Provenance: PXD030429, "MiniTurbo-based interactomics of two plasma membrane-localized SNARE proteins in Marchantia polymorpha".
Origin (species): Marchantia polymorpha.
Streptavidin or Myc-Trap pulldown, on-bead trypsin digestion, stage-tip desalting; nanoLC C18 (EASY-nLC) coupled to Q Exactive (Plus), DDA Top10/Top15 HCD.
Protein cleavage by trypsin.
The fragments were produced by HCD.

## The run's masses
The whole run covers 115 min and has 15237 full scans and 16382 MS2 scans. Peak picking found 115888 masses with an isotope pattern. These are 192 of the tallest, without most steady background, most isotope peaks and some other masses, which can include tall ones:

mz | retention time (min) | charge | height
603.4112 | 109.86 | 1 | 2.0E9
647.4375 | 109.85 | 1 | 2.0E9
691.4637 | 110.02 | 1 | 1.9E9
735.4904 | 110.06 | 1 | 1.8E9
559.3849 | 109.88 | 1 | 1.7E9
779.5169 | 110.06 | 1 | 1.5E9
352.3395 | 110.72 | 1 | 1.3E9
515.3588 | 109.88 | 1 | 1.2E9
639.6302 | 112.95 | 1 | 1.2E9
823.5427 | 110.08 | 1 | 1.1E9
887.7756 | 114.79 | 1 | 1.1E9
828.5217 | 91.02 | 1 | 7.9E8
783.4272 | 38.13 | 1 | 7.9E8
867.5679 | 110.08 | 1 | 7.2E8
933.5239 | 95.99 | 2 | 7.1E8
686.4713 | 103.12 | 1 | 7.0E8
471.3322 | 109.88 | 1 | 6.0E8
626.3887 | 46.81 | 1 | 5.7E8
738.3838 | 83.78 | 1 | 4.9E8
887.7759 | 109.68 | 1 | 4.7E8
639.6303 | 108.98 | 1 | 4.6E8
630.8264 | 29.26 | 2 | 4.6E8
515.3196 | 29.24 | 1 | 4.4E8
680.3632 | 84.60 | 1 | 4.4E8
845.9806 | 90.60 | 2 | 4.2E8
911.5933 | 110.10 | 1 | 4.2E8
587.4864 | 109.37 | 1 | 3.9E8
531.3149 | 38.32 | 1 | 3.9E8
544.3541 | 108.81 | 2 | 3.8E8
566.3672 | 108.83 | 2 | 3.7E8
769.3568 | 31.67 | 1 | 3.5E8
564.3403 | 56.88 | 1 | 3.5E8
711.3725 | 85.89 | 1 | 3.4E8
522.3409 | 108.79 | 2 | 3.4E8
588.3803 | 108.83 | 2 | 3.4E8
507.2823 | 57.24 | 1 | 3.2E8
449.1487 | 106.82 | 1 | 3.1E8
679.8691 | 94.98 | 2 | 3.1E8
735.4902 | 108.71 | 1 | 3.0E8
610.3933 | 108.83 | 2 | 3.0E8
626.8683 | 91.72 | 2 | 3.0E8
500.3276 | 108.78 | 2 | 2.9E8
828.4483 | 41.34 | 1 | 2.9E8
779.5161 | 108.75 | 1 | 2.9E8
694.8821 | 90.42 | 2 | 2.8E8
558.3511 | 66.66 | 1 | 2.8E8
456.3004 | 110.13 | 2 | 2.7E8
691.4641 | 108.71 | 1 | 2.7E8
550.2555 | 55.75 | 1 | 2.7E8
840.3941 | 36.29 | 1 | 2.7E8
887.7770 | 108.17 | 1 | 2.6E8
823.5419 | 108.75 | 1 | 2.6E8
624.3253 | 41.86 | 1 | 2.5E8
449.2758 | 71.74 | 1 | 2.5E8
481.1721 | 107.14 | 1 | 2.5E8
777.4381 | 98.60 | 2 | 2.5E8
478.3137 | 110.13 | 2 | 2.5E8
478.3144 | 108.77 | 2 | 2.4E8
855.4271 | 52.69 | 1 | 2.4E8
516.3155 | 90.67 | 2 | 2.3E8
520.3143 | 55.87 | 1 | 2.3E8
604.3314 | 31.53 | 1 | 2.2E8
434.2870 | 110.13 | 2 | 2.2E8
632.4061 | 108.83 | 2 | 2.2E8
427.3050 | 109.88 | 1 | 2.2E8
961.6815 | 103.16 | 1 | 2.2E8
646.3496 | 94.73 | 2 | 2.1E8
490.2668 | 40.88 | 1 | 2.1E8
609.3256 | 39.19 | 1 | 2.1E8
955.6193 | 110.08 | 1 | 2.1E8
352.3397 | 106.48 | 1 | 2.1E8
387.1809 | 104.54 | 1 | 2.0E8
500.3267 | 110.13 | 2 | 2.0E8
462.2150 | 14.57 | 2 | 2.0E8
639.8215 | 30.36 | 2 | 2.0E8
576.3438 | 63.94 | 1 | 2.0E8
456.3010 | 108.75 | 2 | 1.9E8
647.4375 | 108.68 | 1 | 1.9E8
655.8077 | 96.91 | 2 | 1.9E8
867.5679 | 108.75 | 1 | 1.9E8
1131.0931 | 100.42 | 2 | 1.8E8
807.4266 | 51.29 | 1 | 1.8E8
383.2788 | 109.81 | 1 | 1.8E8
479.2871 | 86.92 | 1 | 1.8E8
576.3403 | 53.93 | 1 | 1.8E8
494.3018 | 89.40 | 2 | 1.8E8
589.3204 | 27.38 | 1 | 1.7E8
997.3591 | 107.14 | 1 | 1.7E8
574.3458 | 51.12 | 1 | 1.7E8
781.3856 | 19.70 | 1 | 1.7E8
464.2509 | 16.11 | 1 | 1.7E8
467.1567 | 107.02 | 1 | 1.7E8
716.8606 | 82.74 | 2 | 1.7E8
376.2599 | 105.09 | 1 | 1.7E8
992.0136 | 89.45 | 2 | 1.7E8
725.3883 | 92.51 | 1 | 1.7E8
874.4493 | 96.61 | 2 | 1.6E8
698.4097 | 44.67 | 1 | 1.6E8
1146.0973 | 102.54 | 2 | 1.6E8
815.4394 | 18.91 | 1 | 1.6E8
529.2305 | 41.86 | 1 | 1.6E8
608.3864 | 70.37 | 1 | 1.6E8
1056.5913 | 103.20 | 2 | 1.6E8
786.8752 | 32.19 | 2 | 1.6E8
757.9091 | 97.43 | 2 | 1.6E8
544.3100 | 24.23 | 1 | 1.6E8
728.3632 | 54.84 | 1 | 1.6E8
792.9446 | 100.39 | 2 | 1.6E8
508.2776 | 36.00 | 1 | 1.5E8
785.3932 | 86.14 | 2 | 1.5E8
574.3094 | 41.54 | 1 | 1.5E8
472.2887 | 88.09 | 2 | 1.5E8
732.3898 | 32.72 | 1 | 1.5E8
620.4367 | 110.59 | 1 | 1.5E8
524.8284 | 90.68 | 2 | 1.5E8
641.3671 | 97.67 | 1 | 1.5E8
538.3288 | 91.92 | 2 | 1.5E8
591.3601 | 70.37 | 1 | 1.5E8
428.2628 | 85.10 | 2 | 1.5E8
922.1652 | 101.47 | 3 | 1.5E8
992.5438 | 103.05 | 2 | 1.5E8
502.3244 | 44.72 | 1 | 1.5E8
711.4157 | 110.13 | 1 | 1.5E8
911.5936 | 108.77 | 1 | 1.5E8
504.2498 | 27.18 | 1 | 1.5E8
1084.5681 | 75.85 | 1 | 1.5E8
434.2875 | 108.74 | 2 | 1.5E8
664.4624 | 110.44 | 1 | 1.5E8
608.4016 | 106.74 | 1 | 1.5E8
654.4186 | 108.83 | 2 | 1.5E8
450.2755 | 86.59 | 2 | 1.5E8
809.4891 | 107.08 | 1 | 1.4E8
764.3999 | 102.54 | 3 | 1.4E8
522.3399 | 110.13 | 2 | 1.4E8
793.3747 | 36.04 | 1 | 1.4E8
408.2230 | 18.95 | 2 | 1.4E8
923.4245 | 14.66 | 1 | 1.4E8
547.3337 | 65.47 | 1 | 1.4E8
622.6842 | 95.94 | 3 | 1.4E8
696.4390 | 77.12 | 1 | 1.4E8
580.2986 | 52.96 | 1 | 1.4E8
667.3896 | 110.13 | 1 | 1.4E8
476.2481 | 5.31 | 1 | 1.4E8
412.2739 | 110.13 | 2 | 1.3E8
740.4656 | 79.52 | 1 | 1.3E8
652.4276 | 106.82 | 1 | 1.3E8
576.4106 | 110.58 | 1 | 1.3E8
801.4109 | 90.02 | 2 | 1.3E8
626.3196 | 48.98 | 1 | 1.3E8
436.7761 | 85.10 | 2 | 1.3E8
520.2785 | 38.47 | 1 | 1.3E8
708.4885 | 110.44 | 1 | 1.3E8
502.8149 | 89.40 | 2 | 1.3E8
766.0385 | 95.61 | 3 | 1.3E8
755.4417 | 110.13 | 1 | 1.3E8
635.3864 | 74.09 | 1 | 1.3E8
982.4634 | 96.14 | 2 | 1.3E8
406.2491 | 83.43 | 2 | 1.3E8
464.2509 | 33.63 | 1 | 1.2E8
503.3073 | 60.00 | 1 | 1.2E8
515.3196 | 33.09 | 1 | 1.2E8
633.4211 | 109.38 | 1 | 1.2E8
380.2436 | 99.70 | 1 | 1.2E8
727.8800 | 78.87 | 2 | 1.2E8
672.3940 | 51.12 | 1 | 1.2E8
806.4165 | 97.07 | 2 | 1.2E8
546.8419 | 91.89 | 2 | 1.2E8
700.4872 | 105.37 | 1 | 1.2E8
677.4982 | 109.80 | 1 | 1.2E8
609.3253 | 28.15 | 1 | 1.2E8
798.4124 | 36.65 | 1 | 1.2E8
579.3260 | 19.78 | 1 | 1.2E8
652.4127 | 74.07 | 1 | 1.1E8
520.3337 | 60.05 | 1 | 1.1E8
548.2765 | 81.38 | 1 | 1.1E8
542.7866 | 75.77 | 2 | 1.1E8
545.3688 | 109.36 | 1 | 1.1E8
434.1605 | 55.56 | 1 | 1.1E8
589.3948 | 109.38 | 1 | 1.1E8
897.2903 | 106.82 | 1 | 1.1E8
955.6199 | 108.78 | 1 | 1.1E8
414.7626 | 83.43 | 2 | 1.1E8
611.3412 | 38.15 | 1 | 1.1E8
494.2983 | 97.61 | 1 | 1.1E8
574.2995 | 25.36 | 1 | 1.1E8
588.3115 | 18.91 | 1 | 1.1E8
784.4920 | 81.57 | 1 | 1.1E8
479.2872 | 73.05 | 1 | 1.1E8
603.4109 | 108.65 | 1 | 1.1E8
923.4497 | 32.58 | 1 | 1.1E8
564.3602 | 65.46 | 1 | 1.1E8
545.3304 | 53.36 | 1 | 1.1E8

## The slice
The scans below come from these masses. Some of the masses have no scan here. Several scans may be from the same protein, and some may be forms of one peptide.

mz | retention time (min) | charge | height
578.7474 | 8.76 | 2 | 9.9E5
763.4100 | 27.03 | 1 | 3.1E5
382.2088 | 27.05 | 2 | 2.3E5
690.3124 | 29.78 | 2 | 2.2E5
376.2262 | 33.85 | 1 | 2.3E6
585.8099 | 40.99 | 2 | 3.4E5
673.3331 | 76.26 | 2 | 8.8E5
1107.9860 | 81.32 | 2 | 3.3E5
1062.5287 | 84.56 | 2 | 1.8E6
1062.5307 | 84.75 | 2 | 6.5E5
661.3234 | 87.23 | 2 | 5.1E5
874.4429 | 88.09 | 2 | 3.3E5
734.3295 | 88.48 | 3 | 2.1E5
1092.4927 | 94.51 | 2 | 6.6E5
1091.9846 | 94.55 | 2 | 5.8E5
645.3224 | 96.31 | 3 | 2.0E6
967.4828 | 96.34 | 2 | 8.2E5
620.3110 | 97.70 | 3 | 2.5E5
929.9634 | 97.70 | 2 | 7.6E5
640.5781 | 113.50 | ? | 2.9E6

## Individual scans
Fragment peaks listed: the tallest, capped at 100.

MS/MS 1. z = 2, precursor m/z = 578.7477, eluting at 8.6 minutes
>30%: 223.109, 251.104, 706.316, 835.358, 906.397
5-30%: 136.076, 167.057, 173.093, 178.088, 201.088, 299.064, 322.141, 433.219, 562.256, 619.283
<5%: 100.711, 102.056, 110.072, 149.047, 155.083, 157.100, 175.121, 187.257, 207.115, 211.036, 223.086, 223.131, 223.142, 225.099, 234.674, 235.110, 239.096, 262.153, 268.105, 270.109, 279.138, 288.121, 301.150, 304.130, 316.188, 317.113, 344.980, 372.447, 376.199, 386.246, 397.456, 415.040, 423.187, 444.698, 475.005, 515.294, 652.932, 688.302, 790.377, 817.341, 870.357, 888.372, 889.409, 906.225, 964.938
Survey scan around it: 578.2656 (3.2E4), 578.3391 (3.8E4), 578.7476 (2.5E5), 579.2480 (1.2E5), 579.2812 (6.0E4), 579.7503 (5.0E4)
Match: SYAESGEGNSR (99%)
Fragment assignments:
y1: 175.12
y2: 262.15
y3: 376.20
y4: 433.22
y5: 562.26
y6: 619.28
y7: 706.32
y8: 835.36
y9: 906.40
b2: 251.10
b3: 322.14
y7-H2O: 688.30
y8-H2O: 817.34
y9-H2O^2: 444.70
b3-H2O: 304.13
a2: 223.11
internal AE-CO: 173.09
internal AE: 201.09
internal YA-CO: 207.12
internal YA: 235.11
internal AES-H2O: 270.11
internal AES: 288.12
imm E: 102.06
imm Y: 136.08

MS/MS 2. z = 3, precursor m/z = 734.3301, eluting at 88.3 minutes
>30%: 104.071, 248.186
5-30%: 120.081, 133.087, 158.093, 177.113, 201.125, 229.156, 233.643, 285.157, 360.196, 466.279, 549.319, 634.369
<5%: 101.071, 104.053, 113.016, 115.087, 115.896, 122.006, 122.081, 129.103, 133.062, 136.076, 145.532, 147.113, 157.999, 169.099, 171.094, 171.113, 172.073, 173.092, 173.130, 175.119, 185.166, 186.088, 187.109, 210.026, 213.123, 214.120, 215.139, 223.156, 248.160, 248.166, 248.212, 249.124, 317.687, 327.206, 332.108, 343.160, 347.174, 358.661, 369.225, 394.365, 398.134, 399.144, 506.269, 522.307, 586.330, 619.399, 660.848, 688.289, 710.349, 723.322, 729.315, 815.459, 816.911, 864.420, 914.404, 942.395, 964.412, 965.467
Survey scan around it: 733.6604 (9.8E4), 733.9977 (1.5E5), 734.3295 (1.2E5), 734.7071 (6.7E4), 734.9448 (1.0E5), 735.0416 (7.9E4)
Match: NAVQDELM(ox)EGMTDDPAPPPR with an M+2 precursor (50%); or NAVQDELMEGM(ox)TDDPAPPPR with an M+2 precursor (40%)
The site of the modification is ambiguous.
Fragment assignments (top candidate):
y1: 175.12
y3: 369.23
y4: 466.28
y4^2: 233.64
y6: 634.37
y6^2: 317.69
y8: 864.42
y9: 965.47
b2: 186.09
b3: 285.16
a2: 158.09
imm Q: 101.07
imm M: 104.05

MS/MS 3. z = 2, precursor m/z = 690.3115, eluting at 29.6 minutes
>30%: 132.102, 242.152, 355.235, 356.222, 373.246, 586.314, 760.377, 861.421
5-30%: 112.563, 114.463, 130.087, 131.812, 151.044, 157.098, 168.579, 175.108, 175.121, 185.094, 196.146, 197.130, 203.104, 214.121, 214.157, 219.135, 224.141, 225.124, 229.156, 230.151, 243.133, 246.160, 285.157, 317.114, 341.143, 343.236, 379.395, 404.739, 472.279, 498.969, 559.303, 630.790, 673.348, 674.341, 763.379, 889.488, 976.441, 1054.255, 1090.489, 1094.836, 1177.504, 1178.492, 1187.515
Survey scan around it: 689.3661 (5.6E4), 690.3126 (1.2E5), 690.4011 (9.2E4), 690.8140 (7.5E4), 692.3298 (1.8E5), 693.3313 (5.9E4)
Match: TTSNDTSSPGWAR (99%)
Fragment assignments:
y1: 175.12
y2: 246.16
y5: 586.31
y6: 673.35
y7: 760.38
y8: 861.42
y9: 976.44
y10: 1090.49
y11: 1177.50
b2: 203.10
y12-H2O^2: 630.79
b2-H2O: 185.09
b12-H2O: 1187.52
a2: 175.11

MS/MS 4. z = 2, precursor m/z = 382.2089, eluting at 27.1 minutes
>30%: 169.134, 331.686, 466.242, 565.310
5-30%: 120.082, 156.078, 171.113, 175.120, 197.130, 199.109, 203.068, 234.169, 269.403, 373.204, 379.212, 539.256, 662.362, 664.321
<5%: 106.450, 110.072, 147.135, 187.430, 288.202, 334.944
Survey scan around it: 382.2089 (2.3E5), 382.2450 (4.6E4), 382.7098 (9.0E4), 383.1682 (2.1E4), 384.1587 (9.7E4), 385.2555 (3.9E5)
Match: TPVSGFR (99%)
Fragment assignments:
y1: 175.12
y3: 379.21
y4: 466.24
y5: 565.31
y6: 662.36
y6^2: 331.69
b2: 199.11
a2: 171.11
p-H2O^2: 373.20
internal PV-CO: 169.13
internal PV: 197.13
imm F: 120.08

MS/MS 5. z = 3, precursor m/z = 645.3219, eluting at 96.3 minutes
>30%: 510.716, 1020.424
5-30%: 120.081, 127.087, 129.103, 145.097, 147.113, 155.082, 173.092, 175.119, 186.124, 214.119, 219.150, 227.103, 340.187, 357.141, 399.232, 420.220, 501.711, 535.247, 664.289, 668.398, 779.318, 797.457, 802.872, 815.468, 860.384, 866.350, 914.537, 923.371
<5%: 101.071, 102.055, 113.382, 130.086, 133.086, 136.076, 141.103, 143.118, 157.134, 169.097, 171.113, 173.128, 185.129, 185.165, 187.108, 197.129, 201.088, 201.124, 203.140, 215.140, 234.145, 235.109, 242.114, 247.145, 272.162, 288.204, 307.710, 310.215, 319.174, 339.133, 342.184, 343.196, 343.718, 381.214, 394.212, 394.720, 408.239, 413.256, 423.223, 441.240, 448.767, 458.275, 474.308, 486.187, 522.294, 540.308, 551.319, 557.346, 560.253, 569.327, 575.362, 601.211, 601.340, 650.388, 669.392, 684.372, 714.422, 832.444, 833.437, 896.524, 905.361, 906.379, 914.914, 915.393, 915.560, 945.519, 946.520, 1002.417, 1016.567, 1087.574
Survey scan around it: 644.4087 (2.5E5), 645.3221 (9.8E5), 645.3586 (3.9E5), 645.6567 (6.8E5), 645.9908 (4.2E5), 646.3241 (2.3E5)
Match: FVKPEITVPGSDEDTGSR (99%)
Fragment assignments:
y1: 175.12
y3: 319.17
y4: 420.22
y5: 535.25
y6: 664.29
y7: 779.32
y8: 866.35
y9: 923.37
y10: 1020.42
y10^2: 510.72
y11^2: 560.25
b2: 247.15
b5: 601.34
b6: 714.42
b7: 815.47
b7^2: 408.24
b8: 914.54
y9-H2O: 905.36
y10-H2O: 1002.42
y10-H2O^2: 501.71
b7-H2O: 797.46
b7-H2O^2: 399.23
b8-H2O: 896.52
b8-H2O^2: 448.77
a2: 219.15
internal PG-CO: 127.09
internal PG: 155.08
internal TV-CO: 173.13
internal VP: 197.13
internal TV: 201.12
internal IT: 215.14
internal PE: 227.10
internal PGS: 242.11
internal PEI: 340.19
internal PGSD: 357.14
internal PGSDE: 486.19
internal PEITV: 540.31
internal PGSDED: 601.21
imm E: 102.06
imm F: 120.08

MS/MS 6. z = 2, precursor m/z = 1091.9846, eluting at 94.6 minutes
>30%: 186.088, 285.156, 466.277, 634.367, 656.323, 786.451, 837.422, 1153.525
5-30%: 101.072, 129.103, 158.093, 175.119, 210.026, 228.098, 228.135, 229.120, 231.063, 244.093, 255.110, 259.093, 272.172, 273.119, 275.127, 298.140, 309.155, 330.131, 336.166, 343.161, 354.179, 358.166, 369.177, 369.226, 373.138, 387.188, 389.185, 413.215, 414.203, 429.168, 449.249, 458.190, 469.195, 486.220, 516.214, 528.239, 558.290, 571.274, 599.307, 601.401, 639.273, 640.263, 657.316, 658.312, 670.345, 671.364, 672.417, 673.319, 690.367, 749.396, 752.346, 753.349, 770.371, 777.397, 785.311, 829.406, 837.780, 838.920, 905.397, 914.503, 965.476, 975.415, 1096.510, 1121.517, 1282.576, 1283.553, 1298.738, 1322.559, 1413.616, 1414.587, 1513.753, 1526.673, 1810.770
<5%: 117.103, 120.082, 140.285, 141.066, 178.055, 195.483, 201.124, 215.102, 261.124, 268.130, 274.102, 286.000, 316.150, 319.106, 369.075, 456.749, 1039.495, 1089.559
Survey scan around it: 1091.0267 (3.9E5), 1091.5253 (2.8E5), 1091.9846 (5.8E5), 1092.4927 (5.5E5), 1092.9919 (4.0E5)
Match: NAVQDELMEGMTDDPAPPPR (90%)
Fragment assignments:
y1: 175.12
y2: 272.17
y3: 369.23
y4: 466.28
y6: 634.37
y7: 749.40
y9: 965.48
y10: 1096.51
y11: 1153.53
y12: 1282.58
y13: 1413.62
b2: 186.09
b3: 285.16
b4: 413.22
b5: 528.24
b7: 770.37
y4-NH3: 449.25
b3-NH3: 268.13
b6-H2O: 639.27
b6-NH3: 640.26
b7-NH3: 753.35
a2: 158.09
internal VQ: 228.14
internal DD: 231.06
internal QD: 244.09
internal VQD: 343.16
internal QDE: 373.14
internal QDEL: 486.22
imm Q: 101.07

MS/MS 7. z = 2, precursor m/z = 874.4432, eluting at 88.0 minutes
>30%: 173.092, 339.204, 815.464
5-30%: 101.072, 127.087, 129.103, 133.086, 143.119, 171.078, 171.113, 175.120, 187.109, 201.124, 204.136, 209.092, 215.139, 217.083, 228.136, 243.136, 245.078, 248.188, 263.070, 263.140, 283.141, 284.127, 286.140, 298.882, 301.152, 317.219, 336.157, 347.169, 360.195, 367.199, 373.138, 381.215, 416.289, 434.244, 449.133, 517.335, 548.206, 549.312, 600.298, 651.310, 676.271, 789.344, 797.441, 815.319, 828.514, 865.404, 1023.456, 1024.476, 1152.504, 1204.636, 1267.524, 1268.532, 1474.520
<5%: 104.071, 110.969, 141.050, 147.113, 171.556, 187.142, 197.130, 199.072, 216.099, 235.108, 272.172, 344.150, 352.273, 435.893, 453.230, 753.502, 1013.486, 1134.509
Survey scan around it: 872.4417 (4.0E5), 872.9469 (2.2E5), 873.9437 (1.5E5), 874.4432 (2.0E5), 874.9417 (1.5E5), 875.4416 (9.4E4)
Match: AVDEQSSSDPTLTVLGK with an M+1 precursor (99%)
Fragment assignments:
y1: 147.11
y2: 204.14
y3: 317.22
y4: 416.29
y5: 517.34
y8: 828.51
y12: 1204.64
b2: 171.11
b3: 286.14
y1-H2O: 129.10
y2-NH3: 187.11
a2: 143.12
imm Q: 101.07

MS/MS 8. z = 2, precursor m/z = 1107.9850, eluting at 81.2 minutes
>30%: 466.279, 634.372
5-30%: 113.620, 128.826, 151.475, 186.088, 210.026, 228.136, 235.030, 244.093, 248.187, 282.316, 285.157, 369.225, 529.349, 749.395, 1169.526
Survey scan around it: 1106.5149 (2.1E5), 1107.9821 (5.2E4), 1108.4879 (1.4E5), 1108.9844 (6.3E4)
Against scan 6, the neutral mass is about 32.00 Da heavier. Shared peaks include scan 6's b2, b3, y3, y4, y6 and y7.
Match: NAVQDELM(ox)EGM(ox)TDDPAPPPR (90%)
Fragment assignments:
y3: 369.23
y4: 466.28
y6: 634.37
y7: 749.40
y11: 1169.53
b2: 186.09
b3: 285.16
internal VQ: 228.14
internal QD: 244.09

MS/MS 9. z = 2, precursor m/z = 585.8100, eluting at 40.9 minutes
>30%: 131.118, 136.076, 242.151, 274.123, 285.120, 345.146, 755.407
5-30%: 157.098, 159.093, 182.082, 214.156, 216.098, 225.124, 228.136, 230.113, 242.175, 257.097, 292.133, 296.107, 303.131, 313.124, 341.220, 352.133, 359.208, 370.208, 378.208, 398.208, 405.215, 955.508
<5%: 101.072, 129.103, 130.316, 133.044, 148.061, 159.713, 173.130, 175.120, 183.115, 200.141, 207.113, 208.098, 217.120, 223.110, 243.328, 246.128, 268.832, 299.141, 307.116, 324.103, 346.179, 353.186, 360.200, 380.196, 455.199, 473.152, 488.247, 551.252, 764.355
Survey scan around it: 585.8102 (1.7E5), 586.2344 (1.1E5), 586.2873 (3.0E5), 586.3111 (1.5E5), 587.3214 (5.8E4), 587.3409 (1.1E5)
Match: TNSLPAVEPSR (99%)
Fragment assignments:
y1: 175.12
y3: 359.21
y4: 488.25
y7: 755.41
y7^2: 378.21
y9: 955.51
b2: 216.10
b3: 303.13
b3-H2O: 285.12
b4-H2O: 398.21

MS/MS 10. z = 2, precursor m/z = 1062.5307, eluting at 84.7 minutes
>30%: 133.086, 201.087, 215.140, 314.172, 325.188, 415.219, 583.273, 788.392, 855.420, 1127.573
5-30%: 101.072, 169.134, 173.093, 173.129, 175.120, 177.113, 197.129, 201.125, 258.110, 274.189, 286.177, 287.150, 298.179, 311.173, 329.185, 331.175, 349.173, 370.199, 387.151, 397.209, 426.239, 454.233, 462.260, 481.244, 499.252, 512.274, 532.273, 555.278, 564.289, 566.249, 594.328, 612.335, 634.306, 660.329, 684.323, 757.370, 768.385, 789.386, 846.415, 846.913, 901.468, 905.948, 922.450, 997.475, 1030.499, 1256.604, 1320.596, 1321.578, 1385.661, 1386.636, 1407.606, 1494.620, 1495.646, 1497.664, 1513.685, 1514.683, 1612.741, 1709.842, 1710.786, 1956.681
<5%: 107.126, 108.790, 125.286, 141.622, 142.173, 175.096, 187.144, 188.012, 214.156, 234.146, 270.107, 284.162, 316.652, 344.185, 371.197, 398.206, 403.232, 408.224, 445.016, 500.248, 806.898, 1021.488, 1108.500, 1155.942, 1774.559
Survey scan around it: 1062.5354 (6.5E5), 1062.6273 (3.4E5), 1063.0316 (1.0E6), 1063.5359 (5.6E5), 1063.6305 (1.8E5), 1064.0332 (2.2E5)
Match: AEITPVQEEPEIQQEEVR (99%)
Fragment assignments:
y1: 175.12
y2: 274.19
y3: 403.23
y4: 532.27
y5: 660.33
y6: 788.39
y7: 901.47
y9: 1127.57
y9^2: 564.29
y10: 1256.60
y11: 1385.66
y12^2: 757.37
y13^2: 806.90
y14: 1709.84
y14^2: 855.42
y15^2: 905.95
b2: 201.09
b3: 314.17
b4: 415.22
b5: 512.27
b9: 997.48
y9-H2O^2: 555.28
y11-H2O^2: 684.32
y14-H2O^2: 846.42
y14-NH3^2: 846.91
b4-H2O: 397.21
a2: 173.09
a3: 286.18
internal PV-CO: 169.13
internal IT-CO: 187.14
internal PV: 197.13
internal IT: 215.14
internal QE: 258.11
internal TPV: 298.18
internal PVQ: 325.19
internal EIT: 344.19
internal EIQ: 371.20
internal QEE: 387.15
internal TPVQ: 426.24
internal PVQE: 454.23
internal EIQQ: 499.25
internal PVQEE: 583.27
imm Q: 101.07

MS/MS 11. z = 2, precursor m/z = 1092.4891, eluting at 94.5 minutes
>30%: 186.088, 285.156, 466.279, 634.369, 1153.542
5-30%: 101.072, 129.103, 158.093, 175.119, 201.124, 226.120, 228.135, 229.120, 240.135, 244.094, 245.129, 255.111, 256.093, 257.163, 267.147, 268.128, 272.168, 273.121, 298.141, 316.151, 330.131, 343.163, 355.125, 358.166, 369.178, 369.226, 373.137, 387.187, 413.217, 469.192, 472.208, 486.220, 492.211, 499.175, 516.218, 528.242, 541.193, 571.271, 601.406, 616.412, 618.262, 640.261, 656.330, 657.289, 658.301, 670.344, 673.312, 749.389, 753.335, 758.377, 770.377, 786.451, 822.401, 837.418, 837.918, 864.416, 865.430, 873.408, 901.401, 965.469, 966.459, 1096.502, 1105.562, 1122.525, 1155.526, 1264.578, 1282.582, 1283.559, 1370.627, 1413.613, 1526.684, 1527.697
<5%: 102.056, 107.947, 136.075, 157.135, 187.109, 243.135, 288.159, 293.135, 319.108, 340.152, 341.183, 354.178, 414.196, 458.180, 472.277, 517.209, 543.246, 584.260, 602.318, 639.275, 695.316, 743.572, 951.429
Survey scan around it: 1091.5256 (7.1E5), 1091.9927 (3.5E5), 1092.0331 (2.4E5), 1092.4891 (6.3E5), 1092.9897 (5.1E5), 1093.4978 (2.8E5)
Match: NAVQDELMEGMTDDPAPPPR with an M+1 precursor (99%)
Fragment assignments:
y1: 175.12
y2: 272.17
y3: 369.23
y4: 466.28
y6: 634.37
y7: 749.39
y8: 864.42
y9: 965.47
y10: 1096.50
y11: 1153.54
y12: 1282.58
y13: 1413.61
y14: 1526.68
b2: 186.09
b3: 285.16
b4: 413.22
b5: 528.24
b6: 657.29
b7: 770.38
b8: 901.40
y12-H2O: 1264.58
b3-H2O: 267.15
b3-NH3: 268.13
b6-H2O: 639.28
b6-NH3: 640.26
b7-NH3: 753.34
a2: 158.09
a3: 257.16
internal VQ: 228.14
internal EL: 243.14
internal QD: 244.09
internal VQD: 343.16
internal QDE-H2O: 355.13
internal QDE: 373.14
internal VQDE: 472.21
internal QDEL: 486.22
imm Q: 101.07
imm E: 102.06
y14 isotope: 1527.70

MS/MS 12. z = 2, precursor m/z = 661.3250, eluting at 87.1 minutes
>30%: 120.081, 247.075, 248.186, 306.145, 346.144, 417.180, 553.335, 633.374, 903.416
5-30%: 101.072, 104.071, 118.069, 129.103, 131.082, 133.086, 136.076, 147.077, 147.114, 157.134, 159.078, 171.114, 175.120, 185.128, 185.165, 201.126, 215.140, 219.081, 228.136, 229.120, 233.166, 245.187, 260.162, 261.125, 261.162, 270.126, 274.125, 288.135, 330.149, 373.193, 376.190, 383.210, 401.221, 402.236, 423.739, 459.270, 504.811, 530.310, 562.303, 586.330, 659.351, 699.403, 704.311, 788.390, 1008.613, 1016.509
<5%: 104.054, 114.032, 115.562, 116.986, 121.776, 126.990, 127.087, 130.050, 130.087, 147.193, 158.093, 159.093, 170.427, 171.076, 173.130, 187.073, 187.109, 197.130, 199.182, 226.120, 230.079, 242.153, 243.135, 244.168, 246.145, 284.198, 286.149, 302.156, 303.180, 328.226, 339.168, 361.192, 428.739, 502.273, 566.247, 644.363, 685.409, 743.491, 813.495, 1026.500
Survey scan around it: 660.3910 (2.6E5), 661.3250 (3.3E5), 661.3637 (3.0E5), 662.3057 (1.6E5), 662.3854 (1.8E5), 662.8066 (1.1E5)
Match: SAFLDEEAGVQR (99%)
Fragment assignments:
y1: 175.12
y2: 303.18
y4: 459.27
y5: 530.31
y6: 659.35
y7: 788.39
y8: 903.42
y9: 1016.51
b2: 159.08
b3: 306.15
y1-NH3: 158.09
b3-H2O: 288.14
b4-H2O: 401.22
a2: 131.08
internal AGV: 228.14
internal FLD: 376.19
imm Q: 101.07
imm F: 120.08

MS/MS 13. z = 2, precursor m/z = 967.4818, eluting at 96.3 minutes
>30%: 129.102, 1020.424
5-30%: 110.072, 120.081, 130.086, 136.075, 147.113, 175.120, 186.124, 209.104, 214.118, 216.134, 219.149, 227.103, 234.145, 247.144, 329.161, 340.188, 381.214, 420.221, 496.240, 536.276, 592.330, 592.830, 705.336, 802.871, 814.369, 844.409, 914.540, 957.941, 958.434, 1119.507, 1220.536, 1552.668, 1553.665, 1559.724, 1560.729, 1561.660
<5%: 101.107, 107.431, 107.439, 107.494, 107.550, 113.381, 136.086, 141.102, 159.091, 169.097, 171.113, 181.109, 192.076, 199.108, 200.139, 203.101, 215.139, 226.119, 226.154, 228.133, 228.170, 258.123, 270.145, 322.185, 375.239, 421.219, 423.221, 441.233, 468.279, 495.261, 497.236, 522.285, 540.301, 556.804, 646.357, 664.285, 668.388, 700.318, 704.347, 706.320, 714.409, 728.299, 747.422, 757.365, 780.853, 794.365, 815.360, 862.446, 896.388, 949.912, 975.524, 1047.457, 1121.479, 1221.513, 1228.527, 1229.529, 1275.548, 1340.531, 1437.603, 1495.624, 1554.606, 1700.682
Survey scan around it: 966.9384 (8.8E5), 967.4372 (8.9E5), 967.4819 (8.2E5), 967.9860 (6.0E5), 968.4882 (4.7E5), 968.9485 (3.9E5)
Same neutral mass as scan 5, in a different charge state and at about the same time. Recurring here: that scan's b2, b6, b8, y1, y4, y6 and y10.
Match: FVKPEITVPGSDEDTGSR (90%)
Fragment assignments:
y1: 175.12
y4: 420.22
y6: 664.29
y10: 1020.42
y11: 1119.51
y12: 1220.54
y15: 1559.72
y16^2: 844.41
b2: 247.14
b3: 375.24
b6: 714.41
b8: 914.54
a2: 219.15
internal PEI: 340.19
internal PEIT: 441.23
internal KPEI: 468.28
internal PEITV: 540.30
imm K: 101.11
imm F: 120.08
y15 isotope: 1560.73
Likely co-fragmented peptide: NVDGYRPTTDNGFDFSK, charge 2, m/z 966.94; its peaks: y1 147.11, b2 214.12, y2 234.15, y3 381.21, y4 496.24, b6 705.34, y7 814.37, b14 1552.67

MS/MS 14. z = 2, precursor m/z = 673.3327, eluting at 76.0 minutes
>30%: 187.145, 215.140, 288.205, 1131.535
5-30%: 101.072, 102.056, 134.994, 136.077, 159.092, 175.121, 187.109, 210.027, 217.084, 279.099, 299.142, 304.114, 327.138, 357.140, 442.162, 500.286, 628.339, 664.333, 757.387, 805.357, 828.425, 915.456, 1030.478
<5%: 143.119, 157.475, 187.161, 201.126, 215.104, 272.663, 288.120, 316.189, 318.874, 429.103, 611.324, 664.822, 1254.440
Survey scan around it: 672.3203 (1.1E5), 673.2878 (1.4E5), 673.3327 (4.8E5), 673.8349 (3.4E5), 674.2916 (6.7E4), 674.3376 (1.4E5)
Match: TLTDSAEQPDLR (99%)
Fragment assignments:
y1: 175.12
y2: 288.21
y4: 500.29
y5: 628.34
y6: 757.39
y7: 828.43
y8: 915.46
y9: 1030.48
y10: 1131.54
b2: 215.14
b3: 316.19
y5-NH3: 611.32
a2: 187.15
p-H2O^2: 664.33
p-NH3^2: 664.82
internal TD: 217.08
internal SAE: 288.12
internal TDS: 304.11
imm Q: 101.07
imm E: 102.06

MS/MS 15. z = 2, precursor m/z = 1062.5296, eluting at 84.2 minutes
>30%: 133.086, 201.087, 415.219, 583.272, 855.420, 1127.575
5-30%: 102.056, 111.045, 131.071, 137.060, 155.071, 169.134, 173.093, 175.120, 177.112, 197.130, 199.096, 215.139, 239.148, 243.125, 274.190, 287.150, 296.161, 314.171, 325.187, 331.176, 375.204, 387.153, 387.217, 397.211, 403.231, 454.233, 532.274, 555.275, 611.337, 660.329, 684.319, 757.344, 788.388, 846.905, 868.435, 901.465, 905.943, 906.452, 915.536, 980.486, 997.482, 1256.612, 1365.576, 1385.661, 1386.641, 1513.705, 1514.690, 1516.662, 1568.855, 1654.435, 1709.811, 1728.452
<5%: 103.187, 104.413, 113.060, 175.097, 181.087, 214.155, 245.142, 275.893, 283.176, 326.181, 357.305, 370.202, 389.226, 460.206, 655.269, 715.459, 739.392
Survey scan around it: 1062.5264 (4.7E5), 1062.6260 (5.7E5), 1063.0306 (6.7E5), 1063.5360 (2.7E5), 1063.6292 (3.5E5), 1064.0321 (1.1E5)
Same precursor as scan 10. The peaks in common include that scan's y6, y7, y9, y10, y11, y14, y14^2 and y15^2.
Match: AEITPVQEEPEIQQEEVR (99%)
Fragment assignments:
y1: 175.12
y2: 274.19
y3: 403.23
y4: 532.27
y5: 660.33
y6: 788.39
y7: 901.47
y9: 1127.58
y10: 1256.61
y11: 1385.66
y12: 1513.71
y14: 1709.81
y14^2: 855.42
y15^2: 905.94
b2: 201.09
b3: 314.17
b4: 415.22
b6: 611.34
b7: 739.39
b8: 868.44
b9: 997.48
y9-H2O^2: 555.28
y11-H2O^2: 684.32
y14-NH3^2: 846.91
b3-H2O: 296.16
b4-H2O: 397.21
a2: 173.09
internal PV-CO: 169.13
internal PV: 197.13
internal IT: 215.14
internal PVQ: 325.19
internal QEE: 387.15
internal PVQE: 454.23
internal PVQEE: 583.27
imm E: 102.06
y15^2 isotope: 906.45

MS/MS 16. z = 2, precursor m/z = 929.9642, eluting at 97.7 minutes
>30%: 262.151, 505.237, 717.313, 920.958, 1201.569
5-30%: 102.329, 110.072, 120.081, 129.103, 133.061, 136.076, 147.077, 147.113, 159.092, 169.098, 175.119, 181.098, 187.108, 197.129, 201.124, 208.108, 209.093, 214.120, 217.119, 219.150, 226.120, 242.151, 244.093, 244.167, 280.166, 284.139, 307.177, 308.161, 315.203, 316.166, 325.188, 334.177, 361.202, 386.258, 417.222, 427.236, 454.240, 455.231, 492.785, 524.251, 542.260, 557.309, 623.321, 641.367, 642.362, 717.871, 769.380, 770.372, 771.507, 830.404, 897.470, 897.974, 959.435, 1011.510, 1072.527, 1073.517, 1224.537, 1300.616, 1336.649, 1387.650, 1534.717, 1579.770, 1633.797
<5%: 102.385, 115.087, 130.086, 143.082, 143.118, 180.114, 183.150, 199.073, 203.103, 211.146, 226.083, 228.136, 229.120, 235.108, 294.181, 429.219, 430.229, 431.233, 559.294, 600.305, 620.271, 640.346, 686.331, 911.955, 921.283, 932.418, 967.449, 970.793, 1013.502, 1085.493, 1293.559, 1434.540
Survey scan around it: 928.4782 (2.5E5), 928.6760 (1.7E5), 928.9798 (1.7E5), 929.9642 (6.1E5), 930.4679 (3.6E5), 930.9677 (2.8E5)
Match: QPVFSVELEIPDAGDSR (99%)
Fragment assignments:
y1: 175.12
y2: 262.15
y5: 505.24
y6: 620.27
y7: 717.31
y8: 830.40
y9: 959.44
y10: 1072.53
y11: 1201.57
y12: 1300.62
y13: 1387.65
y14: 1534.72
y15: 1633.80
b2: 226.12
b3: 325.19
b5: 559.29
b2-H2O: 208.11
b2-NH3: 209.09
b3-H2O: 307.18
b3-NH3: 308.16
b4-H2O: 454.24
b4-NH3: 455.23
b5-NH3: 542.26
b6-H2O: 640.35
b7-H2O: 769.38
b7-NH3: 770.37
b9-H2O: 1011.51
b15-H2O: 1579.77
p-H2O^2: 920.96
internal SV-H2O: 169.10
internal IP-CO: 183.15
internal SV: 187.11
internal PV: 197.13
internal VE-CO: 201.12
internal IP: 211.15
internal VE: 229.12
internal FS: 235.11
internal DAG: 244.09
internal VFS-H2O: 316.17
internal VFS: 334.18
internal PVFS: 431.23
imm F: 120.08

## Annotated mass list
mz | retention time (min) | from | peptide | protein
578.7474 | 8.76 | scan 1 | SYAESGEGNSR | Uncharacterized protein (A0A176W2S6)
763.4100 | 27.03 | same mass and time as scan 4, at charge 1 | TPVSGFR | Uncharacterized protein (A0A176W2S6)
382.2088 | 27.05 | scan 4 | TPVSGFR | Uncharacterized protein (A0A176W2S6)
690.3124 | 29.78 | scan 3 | TTSNDTSSPGWAR | Uncharacterized protein (A0A176W2S6)
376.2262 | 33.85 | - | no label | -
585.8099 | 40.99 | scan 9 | TNSLPAVEPSR | Uncharacterized protein (A0A176W2S6)
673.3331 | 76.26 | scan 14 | TLTDSAEQPDLR | Uncharacterized protein (A0A176W2S6)
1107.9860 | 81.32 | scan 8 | NAVQDELM(ox)EGM(ox)TDDPAPPPR | Uncharacterized protein (A0A176W2S6)
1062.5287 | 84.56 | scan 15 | AEITPVQEEPEIQQEEVR | Uncharacterized protein (A0A176W2S6)
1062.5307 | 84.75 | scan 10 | AEITPVQEEPEIQQEEVR | Uncharacterized protein (A0A176W2S6)
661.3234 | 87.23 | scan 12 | SAFLDEEAGVQR | Uncharacterized protein (A0A176W2S6)
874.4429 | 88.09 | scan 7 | AVDEQSSSDPTLTVLGK with an M+1 precursor | Uncharacterized protein (A0A176W2S6)
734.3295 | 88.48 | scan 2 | NAVQDELM(ox)EGMTDDPAPPPR with an M+2 precursor (site uncertain) | Uncharacterized protein (A0A176W2S6)
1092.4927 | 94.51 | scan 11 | NAVQDELMEGMTDDPAPPPR with an M+1 precursor | Uncharacterized protein (A0A176W2S6)
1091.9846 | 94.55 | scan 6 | NAVQDELMEGMTDDPAPPPR | Uncharacterized protein (A0A176W2S6)
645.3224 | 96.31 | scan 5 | FVKPEITVPGSDEDTGSR | Uncharacterized protein (A0A176W2S6)
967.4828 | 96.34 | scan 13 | FVKPEITVPGSDEDTGSR | Uncharacterized protein (A0A176W2S6)
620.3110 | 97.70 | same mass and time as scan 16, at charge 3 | QPVFSVELEIPDAGDSR | Uncharacterized protein (A0A176W2S6)
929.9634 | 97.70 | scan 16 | QPVFSVELEIPDAGDSR | Uncharacterized protein (A0A176W2S6)
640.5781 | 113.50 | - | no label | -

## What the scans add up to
- Scans 1, 2, 3, 4, 5, 6, 7, 8, 9, 10, 11, 12, 13, 14, 15 and 16: 11 peptides of Uncharacterized protein (AXG93_441s1190, A0A176W2S6). These scans cover residues 4-16, 38-54, 78-89, 203-213, 464-481, 528-551, 568-587, 1000-1010, 1142-1159 and 1178-1189 of its 1893 residues.